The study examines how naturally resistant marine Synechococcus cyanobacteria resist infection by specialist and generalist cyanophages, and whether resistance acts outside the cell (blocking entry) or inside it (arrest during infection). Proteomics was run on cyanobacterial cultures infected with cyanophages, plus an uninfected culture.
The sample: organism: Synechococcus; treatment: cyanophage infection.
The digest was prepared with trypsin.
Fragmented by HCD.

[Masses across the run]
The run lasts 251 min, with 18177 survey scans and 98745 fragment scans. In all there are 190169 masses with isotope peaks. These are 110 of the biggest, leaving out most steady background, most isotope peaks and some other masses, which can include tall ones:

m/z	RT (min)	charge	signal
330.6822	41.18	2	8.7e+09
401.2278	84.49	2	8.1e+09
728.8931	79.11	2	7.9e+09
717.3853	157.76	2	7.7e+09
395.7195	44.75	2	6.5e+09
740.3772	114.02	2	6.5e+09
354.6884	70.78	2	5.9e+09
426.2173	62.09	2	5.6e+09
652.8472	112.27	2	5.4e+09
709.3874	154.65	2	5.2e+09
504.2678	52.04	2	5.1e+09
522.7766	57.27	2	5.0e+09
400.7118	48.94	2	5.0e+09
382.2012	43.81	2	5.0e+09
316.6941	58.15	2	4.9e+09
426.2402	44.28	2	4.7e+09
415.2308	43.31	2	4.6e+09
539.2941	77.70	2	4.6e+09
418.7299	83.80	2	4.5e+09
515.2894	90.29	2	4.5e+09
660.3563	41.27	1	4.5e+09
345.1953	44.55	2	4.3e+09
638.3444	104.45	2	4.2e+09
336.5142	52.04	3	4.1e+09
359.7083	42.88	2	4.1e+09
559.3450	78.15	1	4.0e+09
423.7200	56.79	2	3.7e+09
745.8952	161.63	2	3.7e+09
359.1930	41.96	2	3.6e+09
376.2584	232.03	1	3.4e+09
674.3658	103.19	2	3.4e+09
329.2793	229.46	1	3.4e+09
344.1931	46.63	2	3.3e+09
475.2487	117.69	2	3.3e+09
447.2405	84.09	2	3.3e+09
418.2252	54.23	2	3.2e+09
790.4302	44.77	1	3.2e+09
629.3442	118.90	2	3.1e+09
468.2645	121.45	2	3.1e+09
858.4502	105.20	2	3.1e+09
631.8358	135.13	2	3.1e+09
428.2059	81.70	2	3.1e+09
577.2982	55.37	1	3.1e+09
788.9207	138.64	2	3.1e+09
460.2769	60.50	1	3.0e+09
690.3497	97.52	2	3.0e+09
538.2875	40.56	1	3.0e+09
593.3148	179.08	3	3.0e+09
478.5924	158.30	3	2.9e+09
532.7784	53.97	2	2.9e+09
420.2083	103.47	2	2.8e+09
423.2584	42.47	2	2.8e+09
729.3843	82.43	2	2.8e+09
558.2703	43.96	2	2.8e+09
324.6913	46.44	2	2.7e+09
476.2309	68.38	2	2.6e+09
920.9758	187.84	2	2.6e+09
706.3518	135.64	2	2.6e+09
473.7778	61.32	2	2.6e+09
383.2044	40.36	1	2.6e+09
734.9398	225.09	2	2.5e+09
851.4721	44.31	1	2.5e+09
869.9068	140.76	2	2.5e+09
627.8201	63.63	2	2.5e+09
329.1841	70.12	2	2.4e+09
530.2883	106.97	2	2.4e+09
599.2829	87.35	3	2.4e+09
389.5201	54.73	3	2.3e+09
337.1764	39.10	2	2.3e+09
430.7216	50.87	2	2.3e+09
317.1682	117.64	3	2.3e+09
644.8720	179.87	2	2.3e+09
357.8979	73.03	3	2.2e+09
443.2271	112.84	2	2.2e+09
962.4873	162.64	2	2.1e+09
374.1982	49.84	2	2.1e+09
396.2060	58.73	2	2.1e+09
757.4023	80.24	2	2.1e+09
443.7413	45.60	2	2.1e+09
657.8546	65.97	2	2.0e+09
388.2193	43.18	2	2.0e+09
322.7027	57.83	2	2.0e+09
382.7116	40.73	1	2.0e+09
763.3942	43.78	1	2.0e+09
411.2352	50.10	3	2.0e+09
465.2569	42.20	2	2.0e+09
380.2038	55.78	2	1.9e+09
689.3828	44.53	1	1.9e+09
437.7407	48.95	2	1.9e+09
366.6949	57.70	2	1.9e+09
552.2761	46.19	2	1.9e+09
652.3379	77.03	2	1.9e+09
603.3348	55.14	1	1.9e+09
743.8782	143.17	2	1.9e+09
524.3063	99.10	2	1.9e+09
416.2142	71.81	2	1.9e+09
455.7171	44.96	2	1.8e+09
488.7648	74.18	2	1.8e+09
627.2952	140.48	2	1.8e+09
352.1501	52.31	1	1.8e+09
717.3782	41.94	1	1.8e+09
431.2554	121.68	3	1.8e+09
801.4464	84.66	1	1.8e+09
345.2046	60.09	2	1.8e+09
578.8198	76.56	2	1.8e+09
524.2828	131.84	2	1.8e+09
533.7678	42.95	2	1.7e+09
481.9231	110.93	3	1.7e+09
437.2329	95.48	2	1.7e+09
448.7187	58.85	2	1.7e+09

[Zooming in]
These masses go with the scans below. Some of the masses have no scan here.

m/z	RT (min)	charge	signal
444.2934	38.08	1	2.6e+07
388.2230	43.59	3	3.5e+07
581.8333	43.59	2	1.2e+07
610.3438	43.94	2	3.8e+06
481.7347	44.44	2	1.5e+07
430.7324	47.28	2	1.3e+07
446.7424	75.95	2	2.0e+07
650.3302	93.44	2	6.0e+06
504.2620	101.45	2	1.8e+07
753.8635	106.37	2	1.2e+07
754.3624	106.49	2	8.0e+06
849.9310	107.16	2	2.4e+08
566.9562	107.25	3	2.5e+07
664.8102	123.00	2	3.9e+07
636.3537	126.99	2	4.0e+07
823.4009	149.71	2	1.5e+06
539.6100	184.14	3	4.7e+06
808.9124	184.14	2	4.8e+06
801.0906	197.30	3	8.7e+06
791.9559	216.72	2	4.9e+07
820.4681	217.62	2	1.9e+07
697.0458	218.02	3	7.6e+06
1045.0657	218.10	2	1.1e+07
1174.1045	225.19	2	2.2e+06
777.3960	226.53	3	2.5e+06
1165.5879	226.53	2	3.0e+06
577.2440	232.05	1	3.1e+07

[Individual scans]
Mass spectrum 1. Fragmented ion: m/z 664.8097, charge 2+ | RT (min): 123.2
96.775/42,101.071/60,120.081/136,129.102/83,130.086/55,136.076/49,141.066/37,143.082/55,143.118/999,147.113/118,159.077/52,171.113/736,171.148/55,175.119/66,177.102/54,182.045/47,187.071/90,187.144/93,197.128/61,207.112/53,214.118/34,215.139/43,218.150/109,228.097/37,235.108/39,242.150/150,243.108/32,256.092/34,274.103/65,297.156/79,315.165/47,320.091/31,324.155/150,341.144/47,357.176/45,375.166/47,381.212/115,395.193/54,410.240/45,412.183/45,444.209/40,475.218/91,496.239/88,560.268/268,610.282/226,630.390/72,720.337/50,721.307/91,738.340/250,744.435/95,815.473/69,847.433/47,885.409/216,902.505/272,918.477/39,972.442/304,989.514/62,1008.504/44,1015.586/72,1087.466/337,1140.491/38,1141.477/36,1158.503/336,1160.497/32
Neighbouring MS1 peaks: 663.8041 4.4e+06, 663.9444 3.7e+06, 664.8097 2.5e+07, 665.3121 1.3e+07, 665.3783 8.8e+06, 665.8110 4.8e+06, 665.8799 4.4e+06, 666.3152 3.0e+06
ID: GLADSFQNDYAK
Assignment confidence: confident
Annotated peaks: 101.07: Q immonium; 120.08: F immonium; 129.10: y1-H2O+; 130.09: y1-NH3+; 136.08: Y immonium; 143.12: a2+; 147.11: y1+; 159.08: int AD-CO; 171.11: b2+; 187.07: int AD; 207.11: int SF-CO; 218.15: y2+; 235.11: int SF; 242.15: b3+; 243.11: int QN; 256.09: int ADS-H2O; 274.10: int ADS; 357.18: b4+; 381.21: y3+; 444.21: b5+; 496.24: y4+; 610.28: y5+; 720.34: y6-H2O+; 721.31: y6-NH3+; 738.34: y6+; 885.41: y7+; 972.44: y8+; 1087.47: y9+; 1140.49: y10-H2O+; 1141.48: y10-NH3+; 1158.50: y10+

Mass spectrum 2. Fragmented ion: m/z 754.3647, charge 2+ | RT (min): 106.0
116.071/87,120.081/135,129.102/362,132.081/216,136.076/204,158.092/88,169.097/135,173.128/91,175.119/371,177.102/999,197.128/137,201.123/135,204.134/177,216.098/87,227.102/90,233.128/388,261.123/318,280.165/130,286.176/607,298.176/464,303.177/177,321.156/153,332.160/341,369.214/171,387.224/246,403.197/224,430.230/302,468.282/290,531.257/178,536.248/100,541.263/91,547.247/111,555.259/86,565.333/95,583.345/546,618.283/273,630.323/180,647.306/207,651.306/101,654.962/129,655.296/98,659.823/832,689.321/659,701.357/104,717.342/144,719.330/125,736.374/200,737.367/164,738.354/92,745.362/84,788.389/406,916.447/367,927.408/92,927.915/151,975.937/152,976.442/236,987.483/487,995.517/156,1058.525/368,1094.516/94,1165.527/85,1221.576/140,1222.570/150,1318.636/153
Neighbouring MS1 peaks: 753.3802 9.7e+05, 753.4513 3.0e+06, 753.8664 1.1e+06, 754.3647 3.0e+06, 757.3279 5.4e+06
ID: STPYAAQVAAEDAGR at M+1
Assignment confidence: confident
Annotated peaks: 136.08: Y immonium; 158.09: y1-NH3+; 175.12: y1+; 303.18: y3+; 332.16: int PYA; 403.20: int PYAA; 531.26: int PYAAQ; 547.25: y5+; 618.28: y6+; 630.32: int PYAAQV; 651.31: y13-NH3++; 659.82: y13++; 689.32: y7+; 719.33: b7+; 788.39: y8+; 916.45: y9+; 987.48: y10+; 1058.53: y11+; 1221.58: y12+; 1222.57: y12+ isotope; 1318.64: y13+

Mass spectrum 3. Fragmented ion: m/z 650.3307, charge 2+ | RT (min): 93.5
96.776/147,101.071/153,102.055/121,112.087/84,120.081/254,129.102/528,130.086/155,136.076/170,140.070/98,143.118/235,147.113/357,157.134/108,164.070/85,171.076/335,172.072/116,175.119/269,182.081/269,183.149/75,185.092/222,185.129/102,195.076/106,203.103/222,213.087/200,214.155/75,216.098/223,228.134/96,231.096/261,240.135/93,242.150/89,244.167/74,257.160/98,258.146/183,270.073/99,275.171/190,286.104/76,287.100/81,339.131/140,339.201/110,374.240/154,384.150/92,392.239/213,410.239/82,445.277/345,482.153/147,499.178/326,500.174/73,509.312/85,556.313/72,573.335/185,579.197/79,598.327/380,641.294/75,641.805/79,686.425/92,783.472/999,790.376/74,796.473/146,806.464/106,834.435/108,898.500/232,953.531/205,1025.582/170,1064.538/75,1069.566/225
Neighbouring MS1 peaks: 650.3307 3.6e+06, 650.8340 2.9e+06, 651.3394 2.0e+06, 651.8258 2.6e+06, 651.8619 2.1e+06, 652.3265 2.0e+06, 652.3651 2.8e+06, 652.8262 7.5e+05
ID: ETGNDPLQAVQK
Assignment confidence: confident
Annotated peaks: 101.07: Q immonium; 102.06: a1+; 129.10: y1-H2O+; 130.09: y1-NH3+; 147.11: y1+; 172.07: int GN; 203.10: a2+; 213.09: b2-H2O+; 214.16: int LQ-CO; 228.13: int VQ; 231.10: b2+; 242.15: int LQ; 257.16: y2-H2O+; 258.15: y2-NH3+; 275.17: y2+; 287.10: int GND; 339.20: int PLQ; 374.24: y3+; 384.15: b4-H2O+; 392.24: y7++; 410.24: int PLQA; 445.28: y4+; 499.18: b5-H2O+; 509.31: int PLQAV; 556.31: y5-NH3+; 573.34: y5+; 686.43: y6+; 783.47: y7+; 898.50: y8+; 1069.57: y10+

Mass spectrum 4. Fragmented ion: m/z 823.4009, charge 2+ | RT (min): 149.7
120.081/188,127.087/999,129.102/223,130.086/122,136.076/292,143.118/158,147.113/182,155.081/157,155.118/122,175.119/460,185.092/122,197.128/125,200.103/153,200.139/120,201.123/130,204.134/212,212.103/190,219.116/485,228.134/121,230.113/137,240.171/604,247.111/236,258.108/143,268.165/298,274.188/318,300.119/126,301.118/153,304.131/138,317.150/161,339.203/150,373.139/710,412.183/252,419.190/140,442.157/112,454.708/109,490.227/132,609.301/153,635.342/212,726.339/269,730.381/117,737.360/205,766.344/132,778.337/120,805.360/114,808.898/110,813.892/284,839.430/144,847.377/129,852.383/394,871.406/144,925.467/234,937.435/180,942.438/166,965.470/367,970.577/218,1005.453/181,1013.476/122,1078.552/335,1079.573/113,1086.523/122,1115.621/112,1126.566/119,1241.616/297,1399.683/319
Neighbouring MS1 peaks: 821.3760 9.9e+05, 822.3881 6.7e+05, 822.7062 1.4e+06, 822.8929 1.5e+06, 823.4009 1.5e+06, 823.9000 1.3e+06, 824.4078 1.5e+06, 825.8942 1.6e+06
ID: M[Oxidation]VGTYLIDQGYDVR
Assignment confidence: confident
Annotated peaks: 136.08: Y immonium; 175.12: y1+; 219.12: a2+; 247.11: b2+; 274.19: y2+; 304.13: b3+; 609.30: y5+; 737.36: y6+; 852.38: y7+; 965.47: y8+; 1078.55: y9+; 1241.62: y10+; 1399.68: y12+

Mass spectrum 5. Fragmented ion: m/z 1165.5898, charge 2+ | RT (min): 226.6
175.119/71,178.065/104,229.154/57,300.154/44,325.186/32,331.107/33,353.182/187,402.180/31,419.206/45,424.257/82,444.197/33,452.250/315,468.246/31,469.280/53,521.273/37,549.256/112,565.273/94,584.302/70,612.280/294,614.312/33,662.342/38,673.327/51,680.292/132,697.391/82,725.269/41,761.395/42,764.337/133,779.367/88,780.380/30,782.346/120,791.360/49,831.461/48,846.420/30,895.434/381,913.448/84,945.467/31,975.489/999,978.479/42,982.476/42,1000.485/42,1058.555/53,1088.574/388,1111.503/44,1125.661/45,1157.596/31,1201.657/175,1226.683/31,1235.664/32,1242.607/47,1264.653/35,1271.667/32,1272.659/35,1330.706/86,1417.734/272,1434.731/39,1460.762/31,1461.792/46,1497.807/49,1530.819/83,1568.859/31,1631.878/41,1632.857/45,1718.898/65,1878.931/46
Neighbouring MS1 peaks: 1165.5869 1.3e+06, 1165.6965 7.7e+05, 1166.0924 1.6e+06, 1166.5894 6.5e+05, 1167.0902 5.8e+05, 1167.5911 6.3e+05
ID: [Gln->pyro-Glu]-QQLVC[Carbamidomethyl]STLSEILPVVDNFER
Assignment confidence: confident
Annotated peaks: 175.12: y1+; 325.19: a3+; 353.18: b3+; 424.26: a4+; 452.25: b4+; 565.27: y4+; 612.28: b5+; 779.37: y6+; 782.35: b7-H2O+; 895.43: b8-H2O+; 913.45: b8+; 975.49: y8+; 982.48: b9-H2O+; 1000.49: b9+; 1088.57: y9+; 1111.50: b10-H2O+; 1201.66: y10+; 1242.61: b11+; 1330.71: y11+; 1417.73: y12+; 1434.73: b13-H2O+; 1530.82: y13+; 1631.88: y14+; 1632.86: b15-H2O+; 1718.90: y15+; 1878.93: y16+

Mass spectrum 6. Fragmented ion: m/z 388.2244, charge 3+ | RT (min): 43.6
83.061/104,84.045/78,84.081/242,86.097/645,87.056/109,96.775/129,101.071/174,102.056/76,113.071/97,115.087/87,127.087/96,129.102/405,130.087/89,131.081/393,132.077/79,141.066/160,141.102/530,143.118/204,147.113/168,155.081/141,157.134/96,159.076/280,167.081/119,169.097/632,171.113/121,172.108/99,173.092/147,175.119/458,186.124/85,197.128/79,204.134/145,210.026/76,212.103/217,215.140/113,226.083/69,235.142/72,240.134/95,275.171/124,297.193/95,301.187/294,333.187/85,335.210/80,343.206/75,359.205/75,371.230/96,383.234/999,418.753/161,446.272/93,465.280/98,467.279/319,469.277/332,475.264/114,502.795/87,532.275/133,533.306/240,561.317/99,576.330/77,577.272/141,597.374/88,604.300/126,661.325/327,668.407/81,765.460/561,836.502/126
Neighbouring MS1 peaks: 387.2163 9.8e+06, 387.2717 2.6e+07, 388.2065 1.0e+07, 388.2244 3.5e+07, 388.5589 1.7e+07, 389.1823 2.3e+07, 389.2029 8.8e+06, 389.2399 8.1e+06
ID: ASAPAPAKPAPGK
Assignment confidence: confident
Annotated peaks: 84.08: K-NH3 immonium; 129.10: y1-H2O+; 130.09: y1-NH3+; 131.08: a2+; 141.07: b2-H2O+; 147.11: y1+; 159.08: b2+; 186.12: y2-H2O+; 204.13: y2+; 212.10: b3-H2O+; 235.14: y5++; 240.13: int APA; 297.19: int PAK; 301.19: y3+; 383.23: y8++; 418.75: y9++; 465.28: int PAPAK; 467.28: y10++; 469.28: y5+; 502.80: y11++; 597.37: y6+; 668.41: y7+; 765.46: y8+; 836.50: y9+

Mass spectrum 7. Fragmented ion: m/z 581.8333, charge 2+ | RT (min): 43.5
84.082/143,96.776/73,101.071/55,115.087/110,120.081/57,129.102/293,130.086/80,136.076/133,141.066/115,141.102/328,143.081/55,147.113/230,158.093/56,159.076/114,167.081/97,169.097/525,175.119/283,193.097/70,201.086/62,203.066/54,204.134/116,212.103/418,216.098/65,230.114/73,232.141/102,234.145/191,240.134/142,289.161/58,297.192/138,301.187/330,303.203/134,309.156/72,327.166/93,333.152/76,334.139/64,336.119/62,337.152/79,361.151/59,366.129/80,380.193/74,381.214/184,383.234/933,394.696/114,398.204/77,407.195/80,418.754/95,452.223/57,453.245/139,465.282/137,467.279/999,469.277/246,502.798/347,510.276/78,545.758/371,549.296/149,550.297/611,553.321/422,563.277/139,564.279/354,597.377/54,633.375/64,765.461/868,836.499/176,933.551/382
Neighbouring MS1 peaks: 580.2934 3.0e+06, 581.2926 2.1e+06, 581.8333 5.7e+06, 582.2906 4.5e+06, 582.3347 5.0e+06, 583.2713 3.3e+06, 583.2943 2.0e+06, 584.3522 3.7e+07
The same neutral mass as scan 6, in a different charge state and at about the same time. Shared peaks include scan 6's y5+, y6+, y8+, y8++, y9+, y9++, y10++ and y11++.
ID: ASAPAPAKPAPGK
Assignment confidence: confident
Annotated peaks: 84.08: K-NH3 immonium; 129.10: y1-H2O+; 130.09: y1-NH3+; 141.07: b2-H2O+; 141.10: int AP-CO; 147.11: y1+; 159.08: b2+; 169.10: int AP; 204.13: y2+; 212.10: b3-H2O+; 230.11: b3+; 240.13: int APA; 297.19: int PAK; 301.19: y3+; 309.16: b4-H2O+; 327.17: b4+; 380.19: b5-H2O+; 383.23: y8++; 398.20: b5+; 418.75: y9++; 465.28: int PAPAK; 467.28: y10++; 469.28: y5+; 502.80: y11++; 597.38: y6+; 765.46: y8+; 836.50: y9+; 933.55: y10+

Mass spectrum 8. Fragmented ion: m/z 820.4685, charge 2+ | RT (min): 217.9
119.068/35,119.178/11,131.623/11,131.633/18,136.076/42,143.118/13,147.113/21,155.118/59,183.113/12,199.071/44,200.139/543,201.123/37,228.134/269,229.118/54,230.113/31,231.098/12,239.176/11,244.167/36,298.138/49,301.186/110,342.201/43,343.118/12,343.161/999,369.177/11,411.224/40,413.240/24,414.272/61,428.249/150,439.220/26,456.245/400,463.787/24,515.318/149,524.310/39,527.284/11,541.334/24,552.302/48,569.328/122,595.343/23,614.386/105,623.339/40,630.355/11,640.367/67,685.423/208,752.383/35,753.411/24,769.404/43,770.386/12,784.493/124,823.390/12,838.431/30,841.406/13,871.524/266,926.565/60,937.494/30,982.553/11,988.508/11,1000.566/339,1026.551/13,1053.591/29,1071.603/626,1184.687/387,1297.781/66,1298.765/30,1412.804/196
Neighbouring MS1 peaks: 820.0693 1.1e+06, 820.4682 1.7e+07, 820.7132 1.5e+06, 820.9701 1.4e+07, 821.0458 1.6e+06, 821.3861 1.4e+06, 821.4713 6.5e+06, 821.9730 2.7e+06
ID: [Carbamidomethyl]-GIDILAESVAVTLGPK
Assignment confidence: tentative
Annotated peaks: 147.11: y1+; 183.11: int VT-H2O; 200.14: a2+; 201.12: int VT; 228.13: b2+; 229.12: int ID; 244.17: y2+; 301.19: y3+; 342.20: int IDI; 343.16: b3+; 413.24: int DILA; 414.27: y4+; 428.25: a4+; 456.25: b4+; 515.32: y5+; 541.33: a5+; 569.33: b5+; 614.39: y6+; 640.37: b6+; 685.42: y7+; 769.40: b7+; 784.49: y8+; 838.43: b8-H2O+; 871.52: y9+; 937.49: b9-H2O+; 982.55: y10-H2O+; 1000.57: y10+; 1026.55: b10+; 1053.59: y11-H2O+; 1071.60: y11+; 1184.69: y12+; 1297.78: y13+; 1412.80: y14+

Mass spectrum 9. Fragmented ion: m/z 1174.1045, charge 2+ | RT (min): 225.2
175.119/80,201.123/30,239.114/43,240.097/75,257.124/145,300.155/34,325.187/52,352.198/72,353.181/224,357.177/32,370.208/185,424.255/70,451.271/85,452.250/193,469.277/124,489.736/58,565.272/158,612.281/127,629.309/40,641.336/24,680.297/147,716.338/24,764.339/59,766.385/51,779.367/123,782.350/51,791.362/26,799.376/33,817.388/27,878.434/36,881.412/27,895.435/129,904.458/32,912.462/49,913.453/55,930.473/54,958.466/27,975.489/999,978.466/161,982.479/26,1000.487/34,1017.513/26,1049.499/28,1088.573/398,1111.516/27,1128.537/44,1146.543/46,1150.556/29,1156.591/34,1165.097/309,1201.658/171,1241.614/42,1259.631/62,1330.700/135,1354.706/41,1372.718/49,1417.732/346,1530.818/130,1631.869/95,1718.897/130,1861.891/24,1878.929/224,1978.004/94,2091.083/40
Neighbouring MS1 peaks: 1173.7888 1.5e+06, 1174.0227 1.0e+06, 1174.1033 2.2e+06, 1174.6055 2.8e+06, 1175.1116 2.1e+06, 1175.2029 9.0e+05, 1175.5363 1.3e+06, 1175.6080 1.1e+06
Relative to scan 5, this peptide measures about 17.03 Da heavier. The peaks in common include scan 5's y9+, y10+, y11+, y12+, y13+, y14+, y15+ and y16+. Shifted by that mass: scan 5's b3+ to 370.21, b4+ to 469.28, b5+ to 629.31, b8+ to 930.47, b9+ to 1017.51.
ID: QQLVC[Carbamidomethyl]STLSEILPVVDNFER
Assignment confidence: confident
Annotated peaks: 175.12: y1+; 201.12: int LS; 239.11: b2-H2O+; 240.10: b2-NH3+; 257.12: b2+; 352.20: b3-H2O+; 353.18: b3-NH3+; 370.21: b3+; 451.27: b4-H2O+; 452.25: b4-NH3+; 469.28: b4+; 565.27: y4+; 612.28: b5-NH3+; 629.31: b5+; 680.30: y5+; 716.34: b6+; 779.37: y6+; 799.38: b7-H2O+; 817.39: b7+; 878.43: y7+; 912.46: b8-H2O+; 913.45: b8-NH3+; 930.47: b8+; 958.47: y8-NH3+; 975.49: y8+; 1017.51: b9+; 1088.57: y9+; 1128.54: b10-H2O+; 1146.54: b10+; 1165.10: precursor-H2O++; 1201.66: y10+; 1241.61: b11-H2O+; 1259.63: b11+; 1330.70: y11+; 1354.71: b12-H2O+; 1372.72: b12+; 1417.73: y12+; 1530.82: y13+; 1631.87: y14+; 1718.90: y15+; 1861.89: y16-NH3+; 1878.93: y16+; 1978.00: y17+; 2091.08: y18+

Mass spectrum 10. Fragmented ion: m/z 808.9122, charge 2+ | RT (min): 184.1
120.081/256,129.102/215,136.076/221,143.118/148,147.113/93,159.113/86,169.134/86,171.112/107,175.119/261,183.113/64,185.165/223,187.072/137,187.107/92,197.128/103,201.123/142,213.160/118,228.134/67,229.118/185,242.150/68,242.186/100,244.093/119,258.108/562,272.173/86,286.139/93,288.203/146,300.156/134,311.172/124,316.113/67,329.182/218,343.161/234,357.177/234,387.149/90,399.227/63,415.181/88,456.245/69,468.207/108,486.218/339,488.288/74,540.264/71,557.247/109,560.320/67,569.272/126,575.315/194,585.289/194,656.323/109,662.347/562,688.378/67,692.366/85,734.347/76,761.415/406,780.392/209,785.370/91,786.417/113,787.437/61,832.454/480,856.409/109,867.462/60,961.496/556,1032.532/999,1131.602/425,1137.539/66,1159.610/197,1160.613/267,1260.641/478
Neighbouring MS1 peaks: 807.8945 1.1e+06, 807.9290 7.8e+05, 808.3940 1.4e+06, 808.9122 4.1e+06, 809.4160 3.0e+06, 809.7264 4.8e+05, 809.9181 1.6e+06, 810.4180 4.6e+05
ID: ADAVEVAEAVSSAELR
Assignment confidence: confident
Annotated peaks: 143.12: int AV-CO; 159.11: int VS-CO; 171.11: int AV; 175.12: y1+; 187.07: b2+; 187.11: int VS; 201.12: int VE-CO; 229.12: int VE; 258.11: b3+; 286.14: int DAV; 288.20: y2+; 300.16: int AVE; 329.18: a4+; 357.18: b4+; 399.23: int AVEV; 415.18: int DAVE; 468.21: b5-H2O+; 486.22: b5+; 488.29: y4+; 575.32: y5+; 585.29: b6+; 656.32: b7+; 662.35: y6+; 761.42: y7+; 785.37: b8+; 832.45: y8+; 856.41: b9+; 961.50: y9+; 1032.53: y10+; 1131.60: y11+; 1260.64: y12+

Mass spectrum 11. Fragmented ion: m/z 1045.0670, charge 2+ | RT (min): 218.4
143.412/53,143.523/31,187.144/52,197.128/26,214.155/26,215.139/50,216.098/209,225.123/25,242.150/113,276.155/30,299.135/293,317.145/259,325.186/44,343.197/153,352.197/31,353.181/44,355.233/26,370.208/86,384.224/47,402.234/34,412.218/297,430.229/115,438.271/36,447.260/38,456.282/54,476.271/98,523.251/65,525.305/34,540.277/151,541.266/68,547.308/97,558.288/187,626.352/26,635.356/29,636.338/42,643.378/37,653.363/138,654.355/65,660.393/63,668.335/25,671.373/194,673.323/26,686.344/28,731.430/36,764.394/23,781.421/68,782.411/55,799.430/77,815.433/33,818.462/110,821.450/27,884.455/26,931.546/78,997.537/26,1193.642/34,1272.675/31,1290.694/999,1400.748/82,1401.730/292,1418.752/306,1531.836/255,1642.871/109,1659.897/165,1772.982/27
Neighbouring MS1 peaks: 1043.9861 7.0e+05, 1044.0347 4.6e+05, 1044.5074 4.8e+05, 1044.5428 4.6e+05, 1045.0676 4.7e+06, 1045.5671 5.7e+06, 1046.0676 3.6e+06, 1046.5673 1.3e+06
ID: SQTIQIQPFDISALASIEK
Assignment confidence: confident
Annotated peaks: 187.14: int TI-CO; 197.13: int TI-H2O; 214.16: int IQ-CO; 215.14: int TI; 216.10: b2+; 242.15: int IQ; 276.16: y2+; 299.14: b3-H2O+; 317.15: b3+; 325.19: int QTI-H2O; 343.20: int QTI; 355.23: int IQI; 370.21: int QIQ; 402.23: a4+; 412.22: b4-H2O+; 430.23: b4+; 456.28: int TIQI; 476.27: y4+; 540.28: b5-H2O+; 541.27: b5-NH3+; 547.31: y5+; 558.29: b5+; 643.38: a6+; 653.36: b6-H2O+; 660.39: y6+; 671.37: b6+; 731.43: y7+; 781.42: b7-H2O+; 782.41: b7-NH3+; 799.43: b7+; 818.46: y8+; 821.45: y15-H2O++; 931.55: y9+; 1193.64: y11+; 1272.68: y12-H2O+; 1290.69: y12+; 1400.75: y13-H2O+; 1401.73: y13-NH3+; 1418.75: y13+; 1531.84: y14+; 1642.87: y15-NH3+; 1659.90: y15+; 1772.98: y16+

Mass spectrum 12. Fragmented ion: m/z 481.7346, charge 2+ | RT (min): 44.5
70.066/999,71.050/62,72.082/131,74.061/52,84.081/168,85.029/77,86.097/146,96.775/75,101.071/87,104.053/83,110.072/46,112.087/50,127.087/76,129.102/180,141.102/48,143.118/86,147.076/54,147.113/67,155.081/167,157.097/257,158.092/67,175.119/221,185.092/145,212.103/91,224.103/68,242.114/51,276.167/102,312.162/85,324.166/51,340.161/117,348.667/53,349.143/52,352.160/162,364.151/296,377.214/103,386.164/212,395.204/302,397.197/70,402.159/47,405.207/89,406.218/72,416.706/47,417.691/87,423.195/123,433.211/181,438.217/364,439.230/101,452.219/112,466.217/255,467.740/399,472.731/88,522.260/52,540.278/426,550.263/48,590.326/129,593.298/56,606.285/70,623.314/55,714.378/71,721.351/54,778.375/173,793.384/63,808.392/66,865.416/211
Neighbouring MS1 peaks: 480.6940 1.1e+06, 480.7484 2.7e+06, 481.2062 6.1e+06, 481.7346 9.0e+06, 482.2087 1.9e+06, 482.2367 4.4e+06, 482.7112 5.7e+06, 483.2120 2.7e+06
ID: SPGGAAVM[Oxidation]EK
Assignment confidence: confident
Annotated peaks: 70.07: P immonium; 72.08: V immonium; 84.08: K-NH3 immonium; 104.05: M immonium; 129.10: y1-H2O+; 147.11: y1+; 157.10: a2+; 185.09: b2+; 212.10: int PGG; 224.10: b3-H2O+; 242.11: b3+; 352.16: b5-H2O+; 406.22: y9-CH4SO++; 423.20: y3+; 438.22: y9++; 472.73: precursor-H2O++; 522.26: y4+; 540.28: b7+; 593.30: y5+; 623.31: b8-CH4SO+; 714.38: y8-CH4SO+; 721.35: y7+; 778.38: y8+

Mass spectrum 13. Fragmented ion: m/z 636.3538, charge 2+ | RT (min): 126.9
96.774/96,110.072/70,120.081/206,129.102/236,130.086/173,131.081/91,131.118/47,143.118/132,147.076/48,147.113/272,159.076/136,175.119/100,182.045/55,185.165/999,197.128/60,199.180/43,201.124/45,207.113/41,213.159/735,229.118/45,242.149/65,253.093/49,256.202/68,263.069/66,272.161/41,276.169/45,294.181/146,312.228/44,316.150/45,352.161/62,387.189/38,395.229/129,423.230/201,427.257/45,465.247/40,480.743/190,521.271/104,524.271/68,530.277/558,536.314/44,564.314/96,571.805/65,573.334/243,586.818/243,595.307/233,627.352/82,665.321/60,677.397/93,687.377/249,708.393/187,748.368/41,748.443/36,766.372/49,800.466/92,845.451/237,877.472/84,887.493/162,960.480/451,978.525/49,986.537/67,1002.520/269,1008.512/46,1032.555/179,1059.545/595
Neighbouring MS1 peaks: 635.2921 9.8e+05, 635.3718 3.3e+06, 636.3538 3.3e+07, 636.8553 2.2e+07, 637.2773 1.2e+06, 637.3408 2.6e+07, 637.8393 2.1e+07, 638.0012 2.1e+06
ID: VIVDHLAETFK
Assignment confidence: confident
Annotated peaks: 110.07: H immonium; 120.08: F immonium; 129.10: y1-H2O+; 130.09: y1-NH3+; 147.11: y1+; 185.17: a2+; 213.16: b2+; 253.09: int DH; 276.17: y2-H2O+; 294.18: y2+; 312.23: b3+; 352.16: int VDH; 395.23: y3+; 423.23: y7++; 427.26: b4+; 465.25: int IVDH; 480.74: y8++; 521.27: y9-H2O++; 524.27: y4+; 530.28: y9++; 564.31: b5+; 586.82: y10++; 595.31: y5+; 627.35: precursor-H2O++; 677.40: b6+; 708.39: y6+; 845.45: y7+; 877.47: b8+; 960.48: y8+; 978.53: b9+; 1059.55: y9+

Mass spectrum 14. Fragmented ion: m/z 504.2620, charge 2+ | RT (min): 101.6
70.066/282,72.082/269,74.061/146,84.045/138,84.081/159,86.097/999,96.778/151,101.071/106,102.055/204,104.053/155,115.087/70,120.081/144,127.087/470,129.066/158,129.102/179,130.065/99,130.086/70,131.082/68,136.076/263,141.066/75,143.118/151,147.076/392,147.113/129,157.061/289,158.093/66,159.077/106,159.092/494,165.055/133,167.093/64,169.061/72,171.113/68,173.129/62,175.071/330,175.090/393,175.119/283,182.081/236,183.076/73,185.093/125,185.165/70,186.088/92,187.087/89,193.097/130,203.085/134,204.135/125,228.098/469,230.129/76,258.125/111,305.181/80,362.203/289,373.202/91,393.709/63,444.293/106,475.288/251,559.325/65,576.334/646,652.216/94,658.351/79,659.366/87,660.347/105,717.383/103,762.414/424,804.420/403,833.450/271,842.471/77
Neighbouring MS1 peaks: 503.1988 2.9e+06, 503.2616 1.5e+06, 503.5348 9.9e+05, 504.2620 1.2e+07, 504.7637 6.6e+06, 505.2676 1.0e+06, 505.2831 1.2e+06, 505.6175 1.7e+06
ID: SSAWTLGTGK
Assignment confidence: confident
Annotated peaks: 74.06: T immonium; 84.08: K-NH3 immonium; 86.10: L/I immonium; 129.10: y1-H2O+; 130.09: y1-NH3+; 131.08: int SA-CO; 141.07: int SA-H2O; 143.12: int LG-CO; 147.08: a2+; 147.11: y1+; 157.06: b2-H2O+; 159.08: int SA; 159.09: W immonium; 171.11: int LG; 175.07: b2+; 204.14: y2+; 228.10: b3-H2O+; 230.13: int AW-CO; 258.13: int AW; 305.18: y3+; 362.20: y4+; 475.29: y5+; 576.33: y6+; 762.41: y7+; 833.45: y8+

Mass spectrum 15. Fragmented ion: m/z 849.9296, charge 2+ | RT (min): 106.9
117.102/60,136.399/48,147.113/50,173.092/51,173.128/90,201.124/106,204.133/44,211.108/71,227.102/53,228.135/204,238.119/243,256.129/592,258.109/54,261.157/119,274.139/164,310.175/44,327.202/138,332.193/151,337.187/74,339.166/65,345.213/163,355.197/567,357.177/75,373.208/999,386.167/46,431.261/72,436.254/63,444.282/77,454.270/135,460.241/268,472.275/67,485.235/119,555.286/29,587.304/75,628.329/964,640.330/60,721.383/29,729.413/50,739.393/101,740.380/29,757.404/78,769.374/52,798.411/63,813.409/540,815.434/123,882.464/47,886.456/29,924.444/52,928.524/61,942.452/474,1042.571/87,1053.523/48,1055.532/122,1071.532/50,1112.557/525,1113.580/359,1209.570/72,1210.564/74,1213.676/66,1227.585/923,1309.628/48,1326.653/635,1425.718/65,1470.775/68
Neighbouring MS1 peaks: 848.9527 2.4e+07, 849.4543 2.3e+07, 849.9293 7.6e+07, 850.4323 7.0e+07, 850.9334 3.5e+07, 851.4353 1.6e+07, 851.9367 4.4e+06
ID: ATTVVDGLEGQPASPEK
Assignment confidence: confident
Annotated peaks: 147.11: y1+; 173.09: b2+; 173.13: int TV-CO; 201.12: int TV; 227.10: int PE; 256.13: b3-H2O+; 274.14: b3+; 345.21: a4+; 355.20: b4-H2O+; 357.18: int GLEG; 373.21: b4+; 444.28: a5+; 454.27: b5-H2O+; 460.24: y4+; 472.28: b5+; 587.30: b6+; 628.33: y6+; 729.41: a8+; 739.39: b8-H2O+; 757.40: b8+; 813.41: y8+; 886.46: b9+; 924.44: y9-H2O+; 942.45: y9+; 1053.52: b11-H2O+; 1055.53: y10+; 1071.53: b11+; 1112.56: y11+; 1209.57: y12-H2O+; 1210.56: y12-NH3+; 1227.59: y12+; 1309.63: b14-NH3+; 1326.65: b14+; 1425.72: y14+

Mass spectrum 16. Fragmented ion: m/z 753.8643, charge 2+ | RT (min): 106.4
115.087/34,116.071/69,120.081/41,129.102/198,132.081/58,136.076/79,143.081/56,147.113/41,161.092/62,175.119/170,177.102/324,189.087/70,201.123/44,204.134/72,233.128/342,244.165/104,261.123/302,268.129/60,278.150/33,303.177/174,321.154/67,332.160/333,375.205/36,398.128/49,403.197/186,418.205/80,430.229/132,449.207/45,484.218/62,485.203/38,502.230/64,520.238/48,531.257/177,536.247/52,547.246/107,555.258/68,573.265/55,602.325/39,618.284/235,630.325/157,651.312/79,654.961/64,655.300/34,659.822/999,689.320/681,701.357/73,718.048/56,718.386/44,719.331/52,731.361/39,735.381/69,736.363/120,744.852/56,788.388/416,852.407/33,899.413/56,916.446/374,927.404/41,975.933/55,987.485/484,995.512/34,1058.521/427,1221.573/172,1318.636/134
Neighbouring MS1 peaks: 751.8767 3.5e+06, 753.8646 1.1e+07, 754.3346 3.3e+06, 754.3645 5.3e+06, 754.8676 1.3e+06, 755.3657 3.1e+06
ID: STPYAAQVAAEDAGR
Assignment confidence: confident
Annotated peaks: 115.09: int AA-CO; 136.08: Y immonium; 143.08: int AA; 161.09: a2+; 175.12: y1+; 189.09: b2+; 233.13: int PY-CO; 261.12: int PY; 268.13: b3-H2O+; 303.18: y3+; 332.16: int PYA; 403.20: int PYAA; 418.21: y4+; 449.21: b4+; 502.23: b5-H2O+; 520.24: b5+; 531.26: int PYAAQ; 547.25: y5+; 573.27: b6-H2O+; 618.28: y6+; 630.33: int PYAAQV; 651.31: y13-NH3++; 659.82: y13++; 689.32: y7+; 719.33: b7+; 744.85: precursor-H2O++; 788.39: y8+; 899.41: y9-NH3+; 916.45: y9+; 987.49: y10+; 1058.52: y11+; 1318.64: y13+

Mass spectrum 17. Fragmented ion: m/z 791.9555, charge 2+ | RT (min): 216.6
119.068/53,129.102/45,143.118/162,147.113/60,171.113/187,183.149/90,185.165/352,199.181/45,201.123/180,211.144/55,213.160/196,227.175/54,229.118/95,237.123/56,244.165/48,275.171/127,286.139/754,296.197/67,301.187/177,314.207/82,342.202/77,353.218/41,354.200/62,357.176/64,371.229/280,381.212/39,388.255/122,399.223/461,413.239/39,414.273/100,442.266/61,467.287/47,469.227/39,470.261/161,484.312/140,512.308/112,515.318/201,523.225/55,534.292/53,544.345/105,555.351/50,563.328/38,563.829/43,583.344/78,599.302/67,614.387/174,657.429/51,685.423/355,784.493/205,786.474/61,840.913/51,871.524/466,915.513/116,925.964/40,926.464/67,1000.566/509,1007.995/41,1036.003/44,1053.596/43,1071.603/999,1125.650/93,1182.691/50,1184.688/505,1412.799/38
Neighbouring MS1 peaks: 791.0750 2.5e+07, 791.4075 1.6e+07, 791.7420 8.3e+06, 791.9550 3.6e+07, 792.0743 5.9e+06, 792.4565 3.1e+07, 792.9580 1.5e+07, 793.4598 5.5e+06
ID: GIDILAESVAVTLGPK
Assignment confidence: confident
Annotated peaks: 129.10: y1-H2O+; 143.12: a2+; 147.11: y1+; 171.11: b2+; 199.18: int IL-CO; 201.12: int VT; 227.18: int IL; 229.12: int ID; 244.17: y2+; 286.14: b3+; 296.20: int VTL-H2O; 301.19: y3+; 314.21: int VTL; 342.20: int IDI; 371.23: a4+; 381.21: b4-H2O+; 399.22: b4+; 413.24: int DILA; 414.27: y4+; 484.31: a5+; 512.31: b5+; 515.32: y5+; 555.35: a6+; 583.34: b6+; 614.39: y6+; 685.42: y7+; 784.49: y8+; 871.52: y9+; 1000.57: y10+; 1053.60: y11-H2O+; 1071.60: y11+; 1184.69: y12+; 1412.80: y14+

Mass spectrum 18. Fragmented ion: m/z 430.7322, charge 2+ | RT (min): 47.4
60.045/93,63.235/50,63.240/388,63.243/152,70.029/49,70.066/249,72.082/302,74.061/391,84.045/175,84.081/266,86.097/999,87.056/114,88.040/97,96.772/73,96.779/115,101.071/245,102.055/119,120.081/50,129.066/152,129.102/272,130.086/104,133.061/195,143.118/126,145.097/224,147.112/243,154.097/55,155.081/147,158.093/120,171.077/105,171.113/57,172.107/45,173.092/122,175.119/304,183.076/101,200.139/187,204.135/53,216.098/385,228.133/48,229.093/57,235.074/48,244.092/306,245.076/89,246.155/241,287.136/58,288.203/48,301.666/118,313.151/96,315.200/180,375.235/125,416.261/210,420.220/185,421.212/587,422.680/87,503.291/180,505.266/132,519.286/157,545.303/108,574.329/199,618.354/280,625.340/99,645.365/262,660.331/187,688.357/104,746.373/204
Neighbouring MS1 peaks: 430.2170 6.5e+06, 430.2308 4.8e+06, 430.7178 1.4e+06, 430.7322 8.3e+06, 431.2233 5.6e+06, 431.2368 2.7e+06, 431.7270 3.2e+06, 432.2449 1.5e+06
ID: TNAAQLSR
Assignment confidence: confident
Annotated peaks: 60.05: S immonium; 74.06: a1+; 84.05: Q-NH3 immonium; 86.10: L/I immonium; 87.06: N immonium; 101.07: Q immonium; 158.09: y1-NH3+; 175.12: y1+; 216.10: b2+; 287.14: b3+; 375.24: y3+; 503.29: y4+; 574.33: y5+; 645.37: y6+

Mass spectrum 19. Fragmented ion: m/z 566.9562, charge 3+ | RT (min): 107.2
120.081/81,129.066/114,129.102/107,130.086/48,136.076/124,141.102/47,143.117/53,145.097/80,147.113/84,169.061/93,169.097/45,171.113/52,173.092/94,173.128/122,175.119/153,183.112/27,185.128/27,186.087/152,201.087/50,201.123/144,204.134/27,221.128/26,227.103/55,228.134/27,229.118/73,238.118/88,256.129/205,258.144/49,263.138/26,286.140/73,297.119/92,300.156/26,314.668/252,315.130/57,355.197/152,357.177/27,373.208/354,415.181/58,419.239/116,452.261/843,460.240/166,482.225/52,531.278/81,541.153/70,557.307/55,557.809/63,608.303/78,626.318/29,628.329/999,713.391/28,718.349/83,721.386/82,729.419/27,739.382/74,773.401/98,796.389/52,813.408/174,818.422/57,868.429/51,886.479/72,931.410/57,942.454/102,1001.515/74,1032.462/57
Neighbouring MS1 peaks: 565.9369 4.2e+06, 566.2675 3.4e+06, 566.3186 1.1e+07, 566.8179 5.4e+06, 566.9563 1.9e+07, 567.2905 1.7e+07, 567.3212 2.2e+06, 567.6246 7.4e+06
The same neutral mass as scan 15, in a different charge state and at about the same time. Recurring here: that scan's b2+, b4+, y1+, y4+, y6+, y8+ and y9+.
ID: ATTVVDGLEGQPASPEK
Assignment confidence: confident
Annotated peaks: 129.10: y1-H2O+; 130.09: y1-NH3+; 141.10: int PA-CO; 143.12: int GL-CO; 145.10: a2+; 147.11: y1+; 169.10: int PA; 171.11: int GL; 173.09: b2+; 173.13: int TV-CO; 183.11: int TV-H2O; 186.09: int GQ; 201.12: int TV; 227.10: int PE; 256.13: b3-H2O+; 258.14: y2-H2O+; 286.14: int DGL; 297.12: int EGQ-H2O; 300.16: int GLE; 314.67: y6++; 315.13: int EGQ; 355.20: b4-H2O+; 357.18: int GLEG; 373.21: b4+; 415.18: int DGLE; 460.24: y4+; 482.23: int PASPE; 531.28: y5+; 626.32: b7-H2O+; 628.33: y6+; 796.39: y8-NH3+; 813.41: y8+; 942.45: y9+

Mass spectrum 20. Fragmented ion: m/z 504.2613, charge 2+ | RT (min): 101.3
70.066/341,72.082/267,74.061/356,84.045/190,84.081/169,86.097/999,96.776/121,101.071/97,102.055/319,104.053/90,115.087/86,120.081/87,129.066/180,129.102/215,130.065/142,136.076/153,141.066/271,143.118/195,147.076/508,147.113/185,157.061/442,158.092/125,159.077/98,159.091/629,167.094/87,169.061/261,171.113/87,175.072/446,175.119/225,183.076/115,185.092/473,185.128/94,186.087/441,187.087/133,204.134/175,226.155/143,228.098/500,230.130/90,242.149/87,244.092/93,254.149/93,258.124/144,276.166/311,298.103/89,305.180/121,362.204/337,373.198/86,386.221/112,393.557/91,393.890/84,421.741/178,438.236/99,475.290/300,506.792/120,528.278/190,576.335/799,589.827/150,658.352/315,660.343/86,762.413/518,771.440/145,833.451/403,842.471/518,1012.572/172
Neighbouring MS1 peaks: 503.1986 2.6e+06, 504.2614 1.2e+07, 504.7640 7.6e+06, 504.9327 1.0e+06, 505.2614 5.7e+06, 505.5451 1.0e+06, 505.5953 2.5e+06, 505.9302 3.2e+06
The same precursor as scan 14 and at about the same time. The peaks in common include scan 14's y1+, y2+, y3+, y4+, y5+, y6+, y7+ and y8+.
ID: SSAWTLGTGK
Assignment confidence: confident
Annotated peaks: 74.06: T immonium; 84.08: K-NH3 immonium; 86.10: L/I immonium; 129.10: y1-H2O+; 141.07: int SA-H2O; 143.12: int LG-CO; 147.08: a2+; 147.11: y1+; 157.06: b2-H2O+; 159.08: int SA; 159.09: W immonium; 171.11: int LG; 175.07: b2+; 204.13: y2+; 228.10: b3-H2O+; 230.13: int AW-CO; 258.12: int AW; 305.18: y3+; 362.20: y4+; 373.20: y7-NH3++; 475.29: y5+; 576.34: y6+; 762.41: y7+; 833.45: y8+

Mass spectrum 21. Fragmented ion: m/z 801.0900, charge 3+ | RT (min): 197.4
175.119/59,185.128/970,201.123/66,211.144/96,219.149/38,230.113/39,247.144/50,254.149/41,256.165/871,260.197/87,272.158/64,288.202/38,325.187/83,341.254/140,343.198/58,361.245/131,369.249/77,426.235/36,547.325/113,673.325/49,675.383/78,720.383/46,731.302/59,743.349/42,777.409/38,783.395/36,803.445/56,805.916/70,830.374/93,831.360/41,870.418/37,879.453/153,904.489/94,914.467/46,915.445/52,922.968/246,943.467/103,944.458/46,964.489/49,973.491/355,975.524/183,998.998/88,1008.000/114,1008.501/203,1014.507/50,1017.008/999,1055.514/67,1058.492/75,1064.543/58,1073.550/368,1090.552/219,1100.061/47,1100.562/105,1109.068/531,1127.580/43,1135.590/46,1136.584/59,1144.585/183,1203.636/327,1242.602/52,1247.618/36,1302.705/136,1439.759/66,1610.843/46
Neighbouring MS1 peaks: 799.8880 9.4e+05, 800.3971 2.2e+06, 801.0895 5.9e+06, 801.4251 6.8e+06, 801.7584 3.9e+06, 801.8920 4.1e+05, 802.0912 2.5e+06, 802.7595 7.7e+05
ID: LAALSTSFGNHVLDATQQWTLK
Assignment confidence: confident
Annotated peaks: 185.13: b2+; 201.12: int LS; 230.11: int TQ; 254.15: int ALS-H2O; 256.17: b3+; 260.20: y2+; 272.16: int ALS; 341.25: a4+; 343.20: int AALS; 361.25: y3+; 369.25: b4+; 547.33: y4+; 675.38: y5+; 720.38: y12++; 777.41: y13++; 803.45: y6+; 805.92: y14++; 879.45: y15++; 904.49: y7+; 922.97: y16++; 964.49: y17-H2O++; 973.49: y17++; 975.52: y8+; 1008.00: y18-H2O++; 1008.50: y18-NH3++; 1017.01: y18++; 1064.54: y19-H2O++; 1073.55: y19++; 1090.55: y9+; 1100.06: y20-H2O++; 1100.56: y20-NH3++; 1109.07: y20++; 1135.59: y21-H2O++; 1144.59: y21++; 1203.64: y10+; 1302.71: y11+; 1439.76: y12+

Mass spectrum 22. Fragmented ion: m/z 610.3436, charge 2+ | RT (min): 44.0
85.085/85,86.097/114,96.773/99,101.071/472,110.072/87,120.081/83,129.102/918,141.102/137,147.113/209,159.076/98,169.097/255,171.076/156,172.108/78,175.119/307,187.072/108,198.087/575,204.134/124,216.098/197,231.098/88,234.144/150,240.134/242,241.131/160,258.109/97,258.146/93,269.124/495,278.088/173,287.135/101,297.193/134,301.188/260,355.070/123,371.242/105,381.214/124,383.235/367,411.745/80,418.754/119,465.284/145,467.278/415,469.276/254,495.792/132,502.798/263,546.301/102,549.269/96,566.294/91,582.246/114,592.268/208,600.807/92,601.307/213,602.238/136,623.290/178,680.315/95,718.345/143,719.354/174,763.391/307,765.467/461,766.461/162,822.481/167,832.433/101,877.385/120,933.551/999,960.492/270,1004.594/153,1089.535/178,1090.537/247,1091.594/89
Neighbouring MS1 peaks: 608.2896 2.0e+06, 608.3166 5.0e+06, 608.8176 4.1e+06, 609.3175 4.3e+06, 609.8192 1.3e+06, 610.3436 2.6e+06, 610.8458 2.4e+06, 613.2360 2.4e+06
Relative to scan 7, this peptide measures about 57.02 Da heavier. Shared peaks include that scan's y3+, y5+, y8+, y8++, y9++, y10+, y10++ and y11++. Moved by the same mass: scan 7's b2+ to 216.10, b3+ to 287.14.
ID: [Carbamidomethyl]-ASAPAPAKPAPGK
Assignment confidence: leaning
Annotated peaks: 101.07: a1+; 129.10: y1-H2O+; 141.10: int AP-CO; 147.11: y1+; 159.08: int SA; 169.10: int AP; 198.09: b2-H2O+; 204.13: y2+; 216.10: b2+; 240.13: int APA; 269.12: b3-H2O+; 287.14: b3+; 297.19: int PAK; 301.19: y3+; 383.24: y8++; 418.75: y9++; 465.28: int PAPAK; 467.28: y10++; 469.28: y5+; 502.80: y11++; 765.47: y8+; 933.55: y10+; 1004.59: y11+

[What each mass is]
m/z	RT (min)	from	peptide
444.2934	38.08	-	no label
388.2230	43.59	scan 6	ASAPAPAKPAPGK
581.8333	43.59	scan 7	ASAPAPAKPAPGK
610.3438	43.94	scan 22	[Carbamidomethyl]-ASAPAPAKPAPGK (uncertain)
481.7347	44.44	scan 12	SPGGAAVM[Oxidation]EK
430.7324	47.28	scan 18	TNAAQLSR
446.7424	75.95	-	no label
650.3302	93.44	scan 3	ETGNDPLQAVQK
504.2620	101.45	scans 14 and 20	SSAWTLGTGK
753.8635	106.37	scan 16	STPYAAQVAAEDAGR
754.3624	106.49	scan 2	STPYAAQVAAEDAGR at M+1
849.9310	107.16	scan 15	ATTVVDGLEGQPASPEK
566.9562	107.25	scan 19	ATTVVDGLEGQPASPEK
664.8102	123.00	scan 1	GLADSFQNDYAK
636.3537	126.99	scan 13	VIVDHLAETFK
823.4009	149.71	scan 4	M[Oxidation]VGTYLIDQGYDVR
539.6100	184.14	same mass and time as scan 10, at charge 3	ADAVEVAEAVSSAELR
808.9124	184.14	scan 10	ADAVEVAEAVSSAELR
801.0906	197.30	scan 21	LAALSTSFGNHVLDATQQWTLK
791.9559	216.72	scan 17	GIDILAESVAVTLGPK
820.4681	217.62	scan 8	[Carbamidomethyl]-GIDILAESVAVTLGPK (uncertain)
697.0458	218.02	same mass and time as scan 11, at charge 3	SQTIQIQPFDISALASIEK
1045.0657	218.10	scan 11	SQTIQIQPFDISALASIEK
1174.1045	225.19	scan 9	QQLVC[Carbamidomethyl]STLSEILPVVDNFER
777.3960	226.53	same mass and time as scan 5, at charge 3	[Gln->pyro-Glu]-QQLVC[Carbamidomethyl]STLSEILPVVDNFER
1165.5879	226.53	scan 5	[Gln->pyro-Glu]-QQLVC[Carbamidomethyl]STLSEILPVVDNFER
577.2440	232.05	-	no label